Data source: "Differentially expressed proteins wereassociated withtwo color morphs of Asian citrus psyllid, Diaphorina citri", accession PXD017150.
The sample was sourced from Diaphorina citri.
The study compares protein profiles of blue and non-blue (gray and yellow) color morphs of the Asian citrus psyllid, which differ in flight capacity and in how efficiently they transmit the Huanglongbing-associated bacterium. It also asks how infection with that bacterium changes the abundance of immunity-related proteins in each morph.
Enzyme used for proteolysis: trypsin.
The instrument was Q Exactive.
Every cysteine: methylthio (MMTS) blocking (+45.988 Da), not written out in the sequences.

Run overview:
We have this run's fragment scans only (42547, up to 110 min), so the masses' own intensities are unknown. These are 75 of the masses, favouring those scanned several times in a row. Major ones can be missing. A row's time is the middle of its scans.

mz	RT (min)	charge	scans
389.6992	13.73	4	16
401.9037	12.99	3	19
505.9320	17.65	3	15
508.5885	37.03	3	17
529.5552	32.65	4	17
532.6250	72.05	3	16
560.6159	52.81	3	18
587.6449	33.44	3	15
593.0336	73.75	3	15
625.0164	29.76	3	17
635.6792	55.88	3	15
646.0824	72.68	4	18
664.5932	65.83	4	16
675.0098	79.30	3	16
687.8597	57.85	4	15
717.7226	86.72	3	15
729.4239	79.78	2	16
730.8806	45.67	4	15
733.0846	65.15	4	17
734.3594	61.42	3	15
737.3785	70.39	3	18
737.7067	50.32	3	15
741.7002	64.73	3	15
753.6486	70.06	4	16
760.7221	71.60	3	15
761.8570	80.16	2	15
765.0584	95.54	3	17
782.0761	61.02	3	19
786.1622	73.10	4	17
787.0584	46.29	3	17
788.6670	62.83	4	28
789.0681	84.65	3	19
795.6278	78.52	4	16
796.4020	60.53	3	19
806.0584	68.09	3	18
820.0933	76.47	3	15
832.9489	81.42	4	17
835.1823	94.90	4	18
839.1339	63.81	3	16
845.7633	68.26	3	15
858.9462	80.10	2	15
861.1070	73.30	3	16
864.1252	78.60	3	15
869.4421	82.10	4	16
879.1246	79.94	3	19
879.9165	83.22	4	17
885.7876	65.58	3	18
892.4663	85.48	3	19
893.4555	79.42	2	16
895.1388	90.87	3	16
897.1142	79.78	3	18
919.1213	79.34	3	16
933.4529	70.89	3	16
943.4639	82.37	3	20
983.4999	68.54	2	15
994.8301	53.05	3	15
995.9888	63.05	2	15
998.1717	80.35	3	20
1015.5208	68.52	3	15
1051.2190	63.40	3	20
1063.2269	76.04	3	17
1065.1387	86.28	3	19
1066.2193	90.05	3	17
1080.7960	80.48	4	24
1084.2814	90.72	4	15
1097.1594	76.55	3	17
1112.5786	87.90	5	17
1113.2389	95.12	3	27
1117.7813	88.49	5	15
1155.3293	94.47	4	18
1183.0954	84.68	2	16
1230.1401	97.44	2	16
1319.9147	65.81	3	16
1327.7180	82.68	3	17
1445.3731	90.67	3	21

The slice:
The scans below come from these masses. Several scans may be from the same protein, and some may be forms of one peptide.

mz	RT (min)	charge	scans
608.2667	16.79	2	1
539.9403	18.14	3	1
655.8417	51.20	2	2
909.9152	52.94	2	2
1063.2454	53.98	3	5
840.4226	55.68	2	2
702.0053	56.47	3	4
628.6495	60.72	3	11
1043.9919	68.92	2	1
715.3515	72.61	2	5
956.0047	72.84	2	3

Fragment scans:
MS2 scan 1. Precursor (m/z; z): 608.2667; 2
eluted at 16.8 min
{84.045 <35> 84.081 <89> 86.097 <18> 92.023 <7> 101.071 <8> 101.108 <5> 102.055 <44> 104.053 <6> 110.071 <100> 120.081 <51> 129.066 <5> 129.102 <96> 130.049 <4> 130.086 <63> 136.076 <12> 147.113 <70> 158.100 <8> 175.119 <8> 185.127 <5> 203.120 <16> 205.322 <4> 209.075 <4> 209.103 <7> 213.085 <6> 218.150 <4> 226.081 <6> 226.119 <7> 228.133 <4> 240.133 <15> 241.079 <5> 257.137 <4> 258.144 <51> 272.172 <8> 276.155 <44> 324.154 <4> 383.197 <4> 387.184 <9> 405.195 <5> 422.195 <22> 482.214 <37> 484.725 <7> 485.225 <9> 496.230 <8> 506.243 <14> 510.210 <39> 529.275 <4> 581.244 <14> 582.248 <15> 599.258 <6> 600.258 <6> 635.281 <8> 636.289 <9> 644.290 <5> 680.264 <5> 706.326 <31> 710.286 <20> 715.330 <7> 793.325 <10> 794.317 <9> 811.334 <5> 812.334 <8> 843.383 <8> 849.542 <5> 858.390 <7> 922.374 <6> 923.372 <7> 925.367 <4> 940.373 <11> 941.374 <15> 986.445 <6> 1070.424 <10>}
Marked peaks: 147.113 y1; 276.155 y2; 405.195 y3; 506.243 y4; 635.281 y5; 706.326 y6; 843.383 y7; 422.195 y7^2; 226.081 b2; 510.210 b4; 581.244 b5; 710.286 b6; 811.334 b7; 940.373 b8; 129.102 y1-H2O; 130.086 y1-NH3; 258.144 y2-H2O; 387.184 y3-H2O; 793.325 b7-H2O; 794.317 b7-NH3; 922.374 b8-H2O; 84.045 a1; 482.214 a4; 599.258 precursor-H2O^2; 209.103 int. HA; 84.081 K-NH3 immonium; 101.071 Q immonium; 101.108 K immonium; 102.055 E immonium; 110.071 H immonium; 120.081 F immonium
Proposed sequence: [-17.0265]-QNFHAETEEK
How sure: 99%

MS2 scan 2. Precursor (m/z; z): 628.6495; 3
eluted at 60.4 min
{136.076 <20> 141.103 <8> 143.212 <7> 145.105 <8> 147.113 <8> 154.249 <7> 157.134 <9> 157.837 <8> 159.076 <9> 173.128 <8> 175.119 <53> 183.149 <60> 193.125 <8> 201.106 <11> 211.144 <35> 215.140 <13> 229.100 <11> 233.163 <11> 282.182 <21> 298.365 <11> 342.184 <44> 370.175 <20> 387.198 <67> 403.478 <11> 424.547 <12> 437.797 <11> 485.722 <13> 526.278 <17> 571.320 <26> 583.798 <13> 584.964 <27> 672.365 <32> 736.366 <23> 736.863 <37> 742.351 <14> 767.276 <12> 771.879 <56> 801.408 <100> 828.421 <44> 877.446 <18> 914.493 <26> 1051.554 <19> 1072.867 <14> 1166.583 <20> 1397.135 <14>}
Marked peaks: no ion series assigned
Proposed sequence: unassigned

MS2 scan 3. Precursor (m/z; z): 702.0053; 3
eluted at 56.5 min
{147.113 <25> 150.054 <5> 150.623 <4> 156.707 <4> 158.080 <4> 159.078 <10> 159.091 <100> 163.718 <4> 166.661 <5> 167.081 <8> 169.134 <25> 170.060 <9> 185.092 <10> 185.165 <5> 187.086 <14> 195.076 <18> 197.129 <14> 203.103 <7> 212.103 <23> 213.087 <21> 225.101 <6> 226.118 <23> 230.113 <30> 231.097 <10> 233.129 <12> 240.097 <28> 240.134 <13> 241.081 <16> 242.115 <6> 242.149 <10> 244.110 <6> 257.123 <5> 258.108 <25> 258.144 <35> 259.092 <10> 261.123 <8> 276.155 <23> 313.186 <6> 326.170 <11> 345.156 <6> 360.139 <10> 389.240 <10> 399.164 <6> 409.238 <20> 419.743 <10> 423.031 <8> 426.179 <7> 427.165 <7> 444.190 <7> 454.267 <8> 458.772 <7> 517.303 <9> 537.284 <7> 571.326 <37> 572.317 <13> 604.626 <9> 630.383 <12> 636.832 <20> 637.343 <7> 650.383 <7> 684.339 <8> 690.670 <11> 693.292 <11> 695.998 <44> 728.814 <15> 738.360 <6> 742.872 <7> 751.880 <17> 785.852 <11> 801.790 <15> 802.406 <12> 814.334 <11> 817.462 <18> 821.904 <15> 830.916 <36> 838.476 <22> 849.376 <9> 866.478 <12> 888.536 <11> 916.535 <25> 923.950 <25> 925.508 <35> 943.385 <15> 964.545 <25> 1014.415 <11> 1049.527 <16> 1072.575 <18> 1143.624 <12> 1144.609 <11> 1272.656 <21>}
Marked peaks: 147.113 y1; 276.155 y2; 389.240 y3; 517.303 y4; 630.383 y5; 838.476 y7; 419.743 y7^2; 925.508 y8; 1072.575 y9; 1143.624 y10; 572.317 y10^2; 1272.656 y11; 636.832 y11^2; 751.880 y13^2; 802.406 y14^2; 830.916 y15^2; 923.950 y16^2; 258.108 b2; 444.190 b3; 258.144 y2-H2O; 742.872 y13-H2O^2; 821.904 y15-H2O^2; 240.097 b2-H2O; 241.081 b2-NH3; 426.179 b3-H2O; 427.165 b3-NH3; 814.334 b7-H2O; 943.385 b8-H2O; 1014.415 b9-H2O; 693.292 b12-H2O^2; 728.814 b13-H2O^2; 785.852 b14-NH3^2; 849.376 b15-H2O^2; 230.113 a2; 695.998 precursor-H2O^3; 159.078 int. GT; 185.092 int. TT-H2O; 203.103 int. TT; 213.087 int. TE-H2O; 231.097 int. TE; 242.149 int. LQ; 244.110 int. WG; 259.092 int. EE; 313.186 int. ALQ; 345.156 int. WGT; 360.139 int. TEE; 159.091 W immonium
Proposed sequence: QEWGTTEEAFSHALQLEK
How sure: 99%

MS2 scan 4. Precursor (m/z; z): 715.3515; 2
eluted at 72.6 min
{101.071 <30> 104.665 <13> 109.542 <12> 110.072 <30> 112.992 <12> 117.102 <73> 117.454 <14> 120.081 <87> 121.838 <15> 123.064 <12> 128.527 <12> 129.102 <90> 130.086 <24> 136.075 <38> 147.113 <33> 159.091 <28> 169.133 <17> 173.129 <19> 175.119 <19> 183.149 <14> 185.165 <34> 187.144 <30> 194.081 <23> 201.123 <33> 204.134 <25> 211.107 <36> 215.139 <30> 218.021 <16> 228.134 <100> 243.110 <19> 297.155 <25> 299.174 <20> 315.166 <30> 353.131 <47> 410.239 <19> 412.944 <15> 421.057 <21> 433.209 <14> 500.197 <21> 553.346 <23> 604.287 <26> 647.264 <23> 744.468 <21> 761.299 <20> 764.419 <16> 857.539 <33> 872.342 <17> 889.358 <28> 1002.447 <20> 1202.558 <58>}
Marked peaks: 147.113 y1; 204.134 y2; 353.131 y3; 500.197 y4; 647.264 y5; 761.299 y6; 889.358 y7; 1002.447 y8; 1202.558 y10; 228.134 b2; 315.166 b3; 129.102 y1-H2O; 130.086 y1-NH3; 872.342 y7-NH3; 211.107 b2-NH3; 297.155 b3-H2O; 410.239 b4-H2O; 173.129 int. SL-CO; 201.123 int. SL; 243.110 int. QN; 101.071 Q immonium; 120.081 F immonium
Proposed sequence: VQSLLQNFFCGK
How sure: 99%

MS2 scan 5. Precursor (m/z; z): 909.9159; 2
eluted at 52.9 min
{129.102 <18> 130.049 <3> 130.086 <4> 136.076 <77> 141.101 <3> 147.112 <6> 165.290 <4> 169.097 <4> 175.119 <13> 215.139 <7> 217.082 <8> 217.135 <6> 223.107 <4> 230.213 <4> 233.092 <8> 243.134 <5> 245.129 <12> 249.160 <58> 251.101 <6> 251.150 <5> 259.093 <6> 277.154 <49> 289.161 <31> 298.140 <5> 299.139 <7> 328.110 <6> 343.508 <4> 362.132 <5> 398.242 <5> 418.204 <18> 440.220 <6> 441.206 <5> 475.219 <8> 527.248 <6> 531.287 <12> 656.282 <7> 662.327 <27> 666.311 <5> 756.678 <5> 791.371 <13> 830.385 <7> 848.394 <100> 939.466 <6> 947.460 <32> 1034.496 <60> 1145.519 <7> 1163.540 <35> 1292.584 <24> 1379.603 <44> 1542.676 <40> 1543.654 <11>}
Marked peaks: no ion series assigned
Proposed sequence: no reliable match

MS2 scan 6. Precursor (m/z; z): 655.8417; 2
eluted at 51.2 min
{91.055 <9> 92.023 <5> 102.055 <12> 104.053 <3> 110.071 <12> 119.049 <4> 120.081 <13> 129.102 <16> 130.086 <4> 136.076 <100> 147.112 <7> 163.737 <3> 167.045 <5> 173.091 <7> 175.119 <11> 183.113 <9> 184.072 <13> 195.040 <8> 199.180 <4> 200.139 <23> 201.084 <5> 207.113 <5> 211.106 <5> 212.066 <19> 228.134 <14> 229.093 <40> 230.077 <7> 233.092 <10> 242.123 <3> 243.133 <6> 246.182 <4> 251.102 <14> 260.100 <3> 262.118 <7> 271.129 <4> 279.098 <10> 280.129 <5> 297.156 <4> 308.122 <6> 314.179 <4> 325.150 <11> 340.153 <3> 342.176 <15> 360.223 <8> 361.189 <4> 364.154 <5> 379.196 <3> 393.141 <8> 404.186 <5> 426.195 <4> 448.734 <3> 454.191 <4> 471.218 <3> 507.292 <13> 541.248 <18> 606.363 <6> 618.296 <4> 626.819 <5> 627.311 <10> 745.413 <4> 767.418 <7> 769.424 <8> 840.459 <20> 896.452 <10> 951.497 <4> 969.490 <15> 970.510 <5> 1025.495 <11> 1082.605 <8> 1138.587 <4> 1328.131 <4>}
Marked peaks: 147.112 y1; 246.182 y2; 360.223 y3; 507.292 y4; 606.363 y5; 769.424 y6; 840.459 y7; 229.093 b2; 342.176 b3; 471.218 b4; 129.102 y1-H2O; 130.086 y1-NH3; 951.497 y8-H2O; 212.066 b2-NH3; 325.150 b3-NH3; 454.191 b4-NH3; 314.179 a3; 173.091 int. EA-CO; 200.139 int. NL-CO; 201.084 int. EA; 228.134 int. NL; 243.133 int. LE; 262.118 int. FN; 361.189 int. VFN; 102.055 E immonium; 120.081 F immonium; 136.076 Y immonium
Proposed sequence: NNLEAYVFNVK
How sure: 99%

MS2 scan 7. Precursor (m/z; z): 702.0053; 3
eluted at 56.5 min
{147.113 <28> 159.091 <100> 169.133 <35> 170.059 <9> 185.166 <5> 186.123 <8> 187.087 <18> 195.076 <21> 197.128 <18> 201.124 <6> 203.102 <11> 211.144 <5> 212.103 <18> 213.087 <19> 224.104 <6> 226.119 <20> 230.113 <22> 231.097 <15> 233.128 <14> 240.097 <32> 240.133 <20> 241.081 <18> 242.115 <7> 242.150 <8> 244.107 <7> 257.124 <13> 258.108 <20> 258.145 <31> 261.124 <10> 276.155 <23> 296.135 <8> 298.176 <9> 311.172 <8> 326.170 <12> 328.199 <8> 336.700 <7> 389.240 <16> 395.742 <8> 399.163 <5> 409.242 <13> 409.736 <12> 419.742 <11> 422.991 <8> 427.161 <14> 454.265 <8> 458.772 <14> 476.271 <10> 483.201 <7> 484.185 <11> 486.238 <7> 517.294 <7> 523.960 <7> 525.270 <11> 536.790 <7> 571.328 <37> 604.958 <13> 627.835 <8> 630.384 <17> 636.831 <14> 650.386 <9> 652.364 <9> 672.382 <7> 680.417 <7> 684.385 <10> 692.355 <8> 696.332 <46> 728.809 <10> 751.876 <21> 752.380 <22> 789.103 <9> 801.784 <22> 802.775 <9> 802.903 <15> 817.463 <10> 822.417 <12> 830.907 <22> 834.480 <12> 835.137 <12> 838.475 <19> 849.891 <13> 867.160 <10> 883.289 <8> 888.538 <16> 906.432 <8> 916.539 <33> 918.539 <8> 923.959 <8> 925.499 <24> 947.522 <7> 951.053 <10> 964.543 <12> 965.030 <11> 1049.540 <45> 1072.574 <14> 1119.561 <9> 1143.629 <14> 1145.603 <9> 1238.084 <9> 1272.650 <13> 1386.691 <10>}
The same precursor as scan 3 and at about the same time. The peaks in common include scan 3's y8, y9, y10, y11, y11^2, y13^2, y15^2 and y16^2.
Marked peaks: 147.113 y1; 276.155 y2; 389.240 y3; 517.294 y4; 630.384 y5; 838.475 y7; 419.742 y7^2; 925.499 y8; 1072.574 y9; 536.790 y9^2; 1143.629 y10; 1272.650 y11; 636.831 y11^2; 751.876 y13^2; 830.907 y15^2; 923.959 y16^2; 258.108 b2; 258.145 y2-H2O; 684.385 y6-NH3; 627.835 y11-H2O^2; 692.355 y12-H2O^2; 240.097 b2-H2O; 241.081 b2-NH3; 427.161 b3-NH3; 483.201 b4-H2O; 484.185 b4-NH3; 728.809 b13-H2O^2; 230.113 a2; 696.332 precursor-NH3^3; 203.102 int. TT; 213.087 int. TE-H2O; 231.097 int. TE; 242.150 int. LQ; 244.107 int. WG; 296.135 int. SHA; 159.091 W immonium; 752.380 y13^2 13C
Proposed sequence: QEWGTTEEAFSHALQLEK
How sure: 99%

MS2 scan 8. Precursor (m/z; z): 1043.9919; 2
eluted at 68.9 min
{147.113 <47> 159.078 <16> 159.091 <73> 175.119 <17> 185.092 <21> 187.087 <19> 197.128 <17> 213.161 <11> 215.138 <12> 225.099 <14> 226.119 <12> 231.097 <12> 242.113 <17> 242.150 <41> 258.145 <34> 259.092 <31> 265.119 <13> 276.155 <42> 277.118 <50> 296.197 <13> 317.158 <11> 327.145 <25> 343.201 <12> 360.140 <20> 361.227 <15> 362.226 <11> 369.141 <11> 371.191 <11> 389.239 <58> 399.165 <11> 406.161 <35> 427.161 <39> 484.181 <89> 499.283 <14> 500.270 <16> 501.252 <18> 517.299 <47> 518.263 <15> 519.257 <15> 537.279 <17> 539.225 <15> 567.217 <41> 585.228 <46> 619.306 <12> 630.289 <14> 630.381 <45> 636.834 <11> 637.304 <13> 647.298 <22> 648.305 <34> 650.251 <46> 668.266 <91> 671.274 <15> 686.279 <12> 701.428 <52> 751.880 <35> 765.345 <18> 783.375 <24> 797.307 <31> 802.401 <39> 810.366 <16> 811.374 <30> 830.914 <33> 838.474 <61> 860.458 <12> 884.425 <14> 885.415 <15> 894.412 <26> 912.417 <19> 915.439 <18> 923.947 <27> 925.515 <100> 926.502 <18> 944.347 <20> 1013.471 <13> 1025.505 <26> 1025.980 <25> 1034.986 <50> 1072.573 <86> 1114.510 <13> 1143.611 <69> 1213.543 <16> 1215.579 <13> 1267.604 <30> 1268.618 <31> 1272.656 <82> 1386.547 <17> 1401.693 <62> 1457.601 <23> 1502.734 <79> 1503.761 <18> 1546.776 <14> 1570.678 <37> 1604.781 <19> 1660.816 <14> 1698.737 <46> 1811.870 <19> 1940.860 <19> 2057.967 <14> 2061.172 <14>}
Relative to scan 3, this peptide measures about 17.02 Da lighter. The peaks in common include scan 3's y9, y10, y11, y11^2, y13^2, y14^2, y15^2 and y16^2. Moved by the same mass: that scan's b3 to 427.161.
Marked peaks: 147.113 y1; 276.155 y2; 389.239 y3; 517.299 y4; 630.381 y5; 701.428 y6; 838.474 y7; 925.515 y8; 1072.573 y9; 1143.611 y10; 1272.656 y11; 636.834 y11^2; 1401.693 y12; 1502.734 y13; 751.880 y13^2; 802.401 y14^2; 1660.816 y15; 830.914 y15^2; 923.947 y16^2; 427.161 b3; 484.181 b4; 585.228 b5; 686.279 b6; 944.347 b8; 1386.547 b12; 1457.601 b13; 1570.678 b14; 1698.737 b15; 1940.860 b17; 258.145 y2-H2O; 499.283 y4-H2O; 500.270 y4-NH3; 915.439 y16-NH3^2; 567.217 b5-H2O; 668.266 b6-H2O; 797.307 b7-H2O; 399.165 a3; 1034.986 precursor-H2O^2; 159.078 int. GT; 225.099 int. SH; 231.097 int. TE; 242.150 int. LQ; 259.092 int. EE; 360.140 int. TEE; 371.191 int. QLE; 159.091 W immonium
Proposed sequence: [-17.0265]-QEWGTTEEAFSHALQLEK
How sure: 99%

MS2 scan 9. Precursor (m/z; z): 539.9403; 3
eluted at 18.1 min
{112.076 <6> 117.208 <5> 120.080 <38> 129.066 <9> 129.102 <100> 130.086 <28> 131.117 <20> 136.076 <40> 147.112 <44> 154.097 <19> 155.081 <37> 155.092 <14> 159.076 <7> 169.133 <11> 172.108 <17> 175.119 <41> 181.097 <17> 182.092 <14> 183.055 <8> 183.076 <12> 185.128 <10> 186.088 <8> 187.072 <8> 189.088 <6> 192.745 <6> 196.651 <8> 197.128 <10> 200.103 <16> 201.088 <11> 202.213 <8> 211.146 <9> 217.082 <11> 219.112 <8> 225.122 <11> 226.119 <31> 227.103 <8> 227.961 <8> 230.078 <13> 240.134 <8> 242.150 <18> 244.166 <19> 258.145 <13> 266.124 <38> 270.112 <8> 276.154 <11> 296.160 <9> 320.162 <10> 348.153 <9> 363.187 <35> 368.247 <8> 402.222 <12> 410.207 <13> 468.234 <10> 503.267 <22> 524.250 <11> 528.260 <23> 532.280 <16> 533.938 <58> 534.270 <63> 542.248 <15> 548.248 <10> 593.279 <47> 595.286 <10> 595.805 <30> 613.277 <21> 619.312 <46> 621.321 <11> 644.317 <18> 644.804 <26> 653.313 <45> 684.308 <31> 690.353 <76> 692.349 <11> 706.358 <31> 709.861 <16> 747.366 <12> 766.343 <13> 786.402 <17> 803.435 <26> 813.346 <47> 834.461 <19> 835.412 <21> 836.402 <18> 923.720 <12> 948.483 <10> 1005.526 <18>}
Marked peaks: 147.112 y1; 276.154 y2; 363.187 y3; 593.279 y5; 706.358 y6; 834.461 y7; 948.483 y8; 1005.526 y9; 503.267 y9^2; 595.805 y11^2; 653.313 y12^2; 709.861 y13^2; 200.103 b2; 542.248 b5; 129.102 y1-H2O; 130.086 y1-NH3; 258.145 y2-H2O; 644.317 y12-H2O^2; 644.804 y12-NH3^2; 182.092 b2-H2O; 183.076 b2-NH3; 296.160 b3-NH3; 410.207 b4-H2O; 524.250 b5-H2O; 595.286 b6-H2O; 766.343 b8-H2O; 619.312 b12-H2O^2; 172.108 a2; 533.938 precursor-H2O^3; 534.270 precursor-NH3^3; 129.066 int. AG; 185.128 int. AL; 186.088 int. NA; 189.088 int. ES-CO; 217.082 int. ES; 230.078 int. DN
Proposed sequence: QALDNAGNKLTESEK
How sure: 99%

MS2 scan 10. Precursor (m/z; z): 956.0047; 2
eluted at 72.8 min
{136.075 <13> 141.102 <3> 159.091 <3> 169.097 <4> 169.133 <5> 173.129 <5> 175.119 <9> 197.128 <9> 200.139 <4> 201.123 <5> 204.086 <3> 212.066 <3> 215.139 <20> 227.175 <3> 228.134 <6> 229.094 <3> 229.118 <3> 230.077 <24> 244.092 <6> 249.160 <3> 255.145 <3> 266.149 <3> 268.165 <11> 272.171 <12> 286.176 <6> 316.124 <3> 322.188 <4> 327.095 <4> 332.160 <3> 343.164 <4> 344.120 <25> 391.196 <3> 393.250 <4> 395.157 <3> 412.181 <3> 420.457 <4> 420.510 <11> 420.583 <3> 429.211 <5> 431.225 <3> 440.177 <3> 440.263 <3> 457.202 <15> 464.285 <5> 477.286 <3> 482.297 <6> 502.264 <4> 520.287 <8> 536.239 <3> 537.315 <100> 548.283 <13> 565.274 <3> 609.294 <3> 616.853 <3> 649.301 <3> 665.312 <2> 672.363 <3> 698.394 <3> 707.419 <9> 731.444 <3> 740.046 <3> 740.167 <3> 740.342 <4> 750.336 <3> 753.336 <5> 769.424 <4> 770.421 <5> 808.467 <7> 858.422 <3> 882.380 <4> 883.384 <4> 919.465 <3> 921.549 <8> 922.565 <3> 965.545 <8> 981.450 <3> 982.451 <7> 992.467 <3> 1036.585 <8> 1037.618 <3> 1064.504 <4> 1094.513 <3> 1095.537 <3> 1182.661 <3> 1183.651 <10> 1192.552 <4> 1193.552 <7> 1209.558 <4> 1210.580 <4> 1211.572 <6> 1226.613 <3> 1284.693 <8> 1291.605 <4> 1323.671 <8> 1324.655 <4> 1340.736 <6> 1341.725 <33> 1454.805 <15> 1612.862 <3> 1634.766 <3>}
Marked peaks: 175.119 y1; 272.171 y2; 440.263 y4; 537.315 y5; 707.419 y7; 808.467 y8; 921.549 y9; 1036.585 y10; 1183.651 y11; 1284.693 y12; 1341.725 y13; 1454.805 y14; 230.077 b2; 344.120 b3; 457.202 b4; 255.145 y2-NH3; 520.287 y5-NH3; 212.066 b2-H2O; 327.095 b3-NH3; 440.177 b4-NH3; 609.294 b6-H2O; 316.124 a3; 429.211 a4; 141.102 int. PA-CO; 169.097 int. PA; 197.128 int. LT-H2O; 200.139 int. NL-CO; 201.123 int. DL-CO; 215.139 int. LT; 227.175 int. LL; 228.134 int. NL; 229.094 int. NN; 229.118 int. DL; 266.149 int. PPA; 268.165 int. GIP
Proposed sequence: DNNLLGTFDLTGIPPAPR
How sure: 99%

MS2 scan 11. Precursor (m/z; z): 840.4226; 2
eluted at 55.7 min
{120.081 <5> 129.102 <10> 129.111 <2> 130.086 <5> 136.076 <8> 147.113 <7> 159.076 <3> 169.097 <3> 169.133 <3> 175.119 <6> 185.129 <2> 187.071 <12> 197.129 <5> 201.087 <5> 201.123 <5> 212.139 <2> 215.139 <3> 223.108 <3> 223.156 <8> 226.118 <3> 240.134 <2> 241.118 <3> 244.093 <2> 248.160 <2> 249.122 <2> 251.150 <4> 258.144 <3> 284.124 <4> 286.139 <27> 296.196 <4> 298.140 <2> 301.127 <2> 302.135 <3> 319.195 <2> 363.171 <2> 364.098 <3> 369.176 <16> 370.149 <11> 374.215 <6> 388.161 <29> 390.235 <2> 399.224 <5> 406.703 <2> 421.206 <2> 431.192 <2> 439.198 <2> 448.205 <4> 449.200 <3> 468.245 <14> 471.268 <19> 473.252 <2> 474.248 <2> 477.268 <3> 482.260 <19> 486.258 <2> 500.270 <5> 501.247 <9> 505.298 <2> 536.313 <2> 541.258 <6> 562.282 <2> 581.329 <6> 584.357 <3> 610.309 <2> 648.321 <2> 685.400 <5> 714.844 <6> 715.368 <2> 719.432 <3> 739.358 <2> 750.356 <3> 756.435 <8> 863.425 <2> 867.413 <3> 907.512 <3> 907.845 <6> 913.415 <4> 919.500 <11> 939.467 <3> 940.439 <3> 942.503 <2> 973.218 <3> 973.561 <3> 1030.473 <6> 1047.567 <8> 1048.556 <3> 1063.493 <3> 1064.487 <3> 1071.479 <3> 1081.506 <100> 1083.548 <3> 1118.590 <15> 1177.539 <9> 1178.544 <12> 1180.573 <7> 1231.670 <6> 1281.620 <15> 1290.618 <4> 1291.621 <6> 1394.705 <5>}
Marked peaks: 175.119 y1; 374.215 y3; 750.356 y6; 913.415 y7; 1081.506 y9; 541.258 y9^2; 1180.573 y10; 1281.620 y11; 1394.705 y12; 187.071 b2; 286.139 b3; 399.224 b4; 500.270 b5; 448.205 y7-H2O^2; 1063.493 y9-H2O; 1064.487 y9-NH3; 482.260 b5-H2O; 581.329 b6-H2O; 159.076 a2; 258.144 a3; 120.081 F immonium; 136.076 Y immonium
Proposed sequence: DAVITVPAYFNDAQR
How sure: 99%
Probably mixed in: AETFLAQYATIPGAAR [z=2] - 201.087 b2; 302.135 b3; 449.200 b4; 471.268 y5; 562.282 b5; 685.400 y7; 756.435 y8; 919.500 y9; 1118.590 y11

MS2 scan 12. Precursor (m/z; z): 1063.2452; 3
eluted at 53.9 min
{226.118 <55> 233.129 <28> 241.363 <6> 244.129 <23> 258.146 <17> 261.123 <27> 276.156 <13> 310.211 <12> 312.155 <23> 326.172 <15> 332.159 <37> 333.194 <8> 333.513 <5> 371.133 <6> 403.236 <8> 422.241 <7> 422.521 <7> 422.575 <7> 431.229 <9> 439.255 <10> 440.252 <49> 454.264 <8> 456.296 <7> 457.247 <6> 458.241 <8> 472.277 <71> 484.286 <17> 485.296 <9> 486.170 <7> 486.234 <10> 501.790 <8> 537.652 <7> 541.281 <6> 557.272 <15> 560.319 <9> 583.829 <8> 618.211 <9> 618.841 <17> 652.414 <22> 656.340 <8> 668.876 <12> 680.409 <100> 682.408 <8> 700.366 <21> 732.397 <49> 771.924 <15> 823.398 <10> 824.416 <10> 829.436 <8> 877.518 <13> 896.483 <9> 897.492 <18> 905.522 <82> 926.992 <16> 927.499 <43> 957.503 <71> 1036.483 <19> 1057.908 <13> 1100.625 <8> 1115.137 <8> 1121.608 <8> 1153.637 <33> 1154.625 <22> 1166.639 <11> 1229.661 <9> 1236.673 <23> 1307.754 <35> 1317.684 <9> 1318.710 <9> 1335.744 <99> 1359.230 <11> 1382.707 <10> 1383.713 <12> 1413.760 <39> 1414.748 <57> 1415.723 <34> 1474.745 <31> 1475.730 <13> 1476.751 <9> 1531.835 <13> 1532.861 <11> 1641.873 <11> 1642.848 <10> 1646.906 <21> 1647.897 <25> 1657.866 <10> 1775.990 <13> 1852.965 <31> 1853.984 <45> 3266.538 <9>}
Marked peaks: no ion series assigned
Proposed sequence: no peptide assigned

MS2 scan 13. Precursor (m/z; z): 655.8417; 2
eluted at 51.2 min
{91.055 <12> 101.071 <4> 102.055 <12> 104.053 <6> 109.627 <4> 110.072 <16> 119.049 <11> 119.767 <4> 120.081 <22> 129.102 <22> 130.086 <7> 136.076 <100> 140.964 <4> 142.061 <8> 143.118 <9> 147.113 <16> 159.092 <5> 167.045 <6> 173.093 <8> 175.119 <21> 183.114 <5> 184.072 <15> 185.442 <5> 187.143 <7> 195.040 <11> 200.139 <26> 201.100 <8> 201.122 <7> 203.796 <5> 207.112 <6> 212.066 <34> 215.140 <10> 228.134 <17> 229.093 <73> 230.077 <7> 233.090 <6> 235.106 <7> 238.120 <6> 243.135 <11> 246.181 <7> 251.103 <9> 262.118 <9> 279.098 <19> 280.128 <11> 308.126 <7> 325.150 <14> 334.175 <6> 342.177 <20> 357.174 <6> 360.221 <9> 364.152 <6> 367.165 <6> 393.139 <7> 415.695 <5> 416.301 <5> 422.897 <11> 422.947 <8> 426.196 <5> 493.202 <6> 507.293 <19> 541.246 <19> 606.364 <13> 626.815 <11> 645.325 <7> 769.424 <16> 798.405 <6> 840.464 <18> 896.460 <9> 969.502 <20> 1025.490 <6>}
The same precursor as scan 6 and at about the same time. Recurring here: scan 6's b3, y1, y2, y3, y4, y5, y6 and y7.
Marked peaks: 147.113 y1; 246.181 y2; 360.221 y3; 507.293 y4; 606.364 y5; 769.424 y6; 840.464 y7; 969.502 y8; 229.093 b2; 342.177 b3; 129.102 y1-H2O; 130.086 y1-NH3; 212.066 b2-NH3; 325.150 b3-NH3; 201.100 a2; 200.139 int. NL-CO; 207.112 int. AY-CO; 215.140 int. LE-CO; 228.134 int. NL; 235.106 int. AY; 243.135 int. LE; 262.118 int. FN; 334.175 int. AYV; 364.152 int. EAY; 102.055 E immonium; 120.081 F immonium; 136.076 Y immonium
Proposed sequence: NNLEAYVFNVK
How sure: 99%

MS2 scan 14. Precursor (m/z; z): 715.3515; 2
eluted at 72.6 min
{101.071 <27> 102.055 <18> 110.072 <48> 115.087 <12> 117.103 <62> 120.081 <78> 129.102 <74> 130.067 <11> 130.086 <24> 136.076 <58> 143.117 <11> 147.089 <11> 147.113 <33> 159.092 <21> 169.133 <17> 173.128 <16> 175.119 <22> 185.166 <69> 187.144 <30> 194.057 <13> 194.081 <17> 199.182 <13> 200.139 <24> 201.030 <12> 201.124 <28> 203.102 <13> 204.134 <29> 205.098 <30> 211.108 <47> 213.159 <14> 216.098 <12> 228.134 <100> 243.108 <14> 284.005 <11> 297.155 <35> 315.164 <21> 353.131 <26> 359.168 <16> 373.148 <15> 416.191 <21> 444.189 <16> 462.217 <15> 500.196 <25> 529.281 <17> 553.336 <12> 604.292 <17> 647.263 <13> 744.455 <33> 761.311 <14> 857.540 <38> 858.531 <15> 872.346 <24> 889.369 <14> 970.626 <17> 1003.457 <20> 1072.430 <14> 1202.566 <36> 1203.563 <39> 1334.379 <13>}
Same precursor as scan 4 and at about the same time. Shared peaks include that scan's y1, y2, y3, y4, y5, y6, y7 and y10.
Marked peaks: 147.113 y1; 204.134 y2; 353.131 y3; 500.196 y4; 647.263 y5; 761.311 y6; 889.369 y7; 1202.566 y10; 228.134 b2; 315.164 b3; 129.102 y1-H2O; 130.086 y1-NH3; 872.346 y7-NH3; 211.108 b2-NH3; 297.155 b3-H2O; 200.139 a2; 101.071 Q immonium; 120.081 F immonium; 1203.563 y10 13C
Proposed sequence: VQSLLQNFFCGK
How sure: 99%

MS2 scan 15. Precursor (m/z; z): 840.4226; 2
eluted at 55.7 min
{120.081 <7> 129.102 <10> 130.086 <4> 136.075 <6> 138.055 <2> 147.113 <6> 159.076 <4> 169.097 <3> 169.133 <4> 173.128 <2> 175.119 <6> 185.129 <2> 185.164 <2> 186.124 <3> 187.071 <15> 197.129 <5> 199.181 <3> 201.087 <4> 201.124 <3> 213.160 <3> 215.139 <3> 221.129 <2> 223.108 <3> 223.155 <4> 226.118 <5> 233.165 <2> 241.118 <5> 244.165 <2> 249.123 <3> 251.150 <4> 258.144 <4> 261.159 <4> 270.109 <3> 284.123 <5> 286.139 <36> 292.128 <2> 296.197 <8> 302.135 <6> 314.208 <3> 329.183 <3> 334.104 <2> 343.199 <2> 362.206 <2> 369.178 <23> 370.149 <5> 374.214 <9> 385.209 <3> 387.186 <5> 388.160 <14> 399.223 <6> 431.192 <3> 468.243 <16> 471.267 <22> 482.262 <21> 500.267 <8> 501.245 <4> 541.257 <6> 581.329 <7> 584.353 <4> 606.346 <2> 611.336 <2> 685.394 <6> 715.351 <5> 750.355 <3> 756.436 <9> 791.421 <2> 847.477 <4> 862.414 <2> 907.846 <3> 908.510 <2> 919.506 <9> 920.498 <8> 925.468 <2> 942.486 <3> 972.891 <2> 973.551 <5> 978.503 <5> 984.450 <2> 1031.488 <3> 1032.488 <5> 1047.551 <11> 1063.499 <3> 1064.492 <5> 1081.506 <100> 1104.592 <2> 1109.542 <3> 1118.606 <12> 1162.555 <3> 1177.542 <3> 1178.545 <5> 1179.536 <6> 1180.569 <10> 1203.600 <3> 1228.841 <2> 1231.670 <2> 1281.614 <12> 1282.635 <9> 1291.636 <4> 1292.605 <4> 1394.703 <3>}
The same precursor as scan 11 and at about the same time. The peaks in common include scan 11's y1, y3, y6, y9, y9^2, y10, y11 and y12.
Marked peaks: 175.119 y1; 374.214 y3; 750.355 y6; 984.450 y8; 1081.506 y9; 541.257 y9^2; 1180.569 y10; 1281.614 y11; 1394.703 y12; 187.071 b2; 286.139 b3; 399.223 b4; 500.267 b5; 1063.499 y9-H2O; 1162.555 y10-H2O; 482.262 b5-H2O; 581.329 b6-H2O; 159.076 a2; 258.144 a3; 169.097 int. PA; 169.133 int. VP-CO; 173.128 int. TV-CO; 185.164 int. VI-CO; 197.129 int. VP; 201.124 int. TV; 213.160 int. VI; 215.139 int. IT; 296.197 int. VIT-H2O; 314.208 int. VIT; 120.081 F immonium; 136.075 Y immonium
Proposed sequence: DAVITVPAYFNDAQR
How sure: 99%
Probably mixed in: AETFLAQYATIPGAAR [z=2] - 201.087 b2; 302.135 b3; 471.267 y5; 584.353 y6; 685.394 y7; 756.436 y8; 1047.551 y10; 1231.670 y12

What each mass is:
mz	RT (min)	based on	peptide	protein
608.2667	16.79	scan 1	[-17.0265]-QNFHAETEEK	Ferritin (A0A1S3DFX4)
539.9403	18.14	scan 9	QALDNAGNKLTESEK	Heat shock protein 70 A1-like (A0A1S3DAN2)
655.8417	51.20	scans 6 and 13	NNLEAYVFNVK	Heat shock protein 70 A1-like (A0A1S3DAN2)
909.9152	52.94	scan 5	unknown	-
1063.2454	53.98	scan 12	unknown	-
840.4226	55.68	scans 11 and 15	DAVITVPAYFNDAQR	Heat shock protein 70 A1-like (A0A1S3DAN2)
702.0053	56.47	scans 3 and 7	QEWGTTEEAFSHALQLEK	Ferritin (A0A1S3DFX4)
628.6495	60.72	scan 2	unknown	-
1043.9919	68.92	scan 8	[-17.0265]-QEWGTTEEAFSHALQLEK	Ferritin (A0A1S3DFX4)
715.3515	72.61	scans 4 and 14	VQSLLQNFFCGK	Heat shock protein 70 A1-like (A0A1S3DAN2)
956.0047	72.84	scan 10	DNNLLGTFDLTGIPPAPR	Heat shock protein 70 A1-like (A0A1S3DAN2)

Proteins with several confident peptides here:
- Scans 1, 3, 7 and 8: 2 peptides of Ferritin (LOC103517804, A0A1S3DFX4). These scans cover residues 8-17 and 89-106 of its 125 residues.
- Scans 4, 6, 9, 10, 11, 13, 14 and 15: 5 peptides of Heat shock protein 70 A1-like (LOC103513939, A0A1S3DAN2). These scans cover residues 138-152, 344-355, 450-467 and 538-563 of its 629 residues.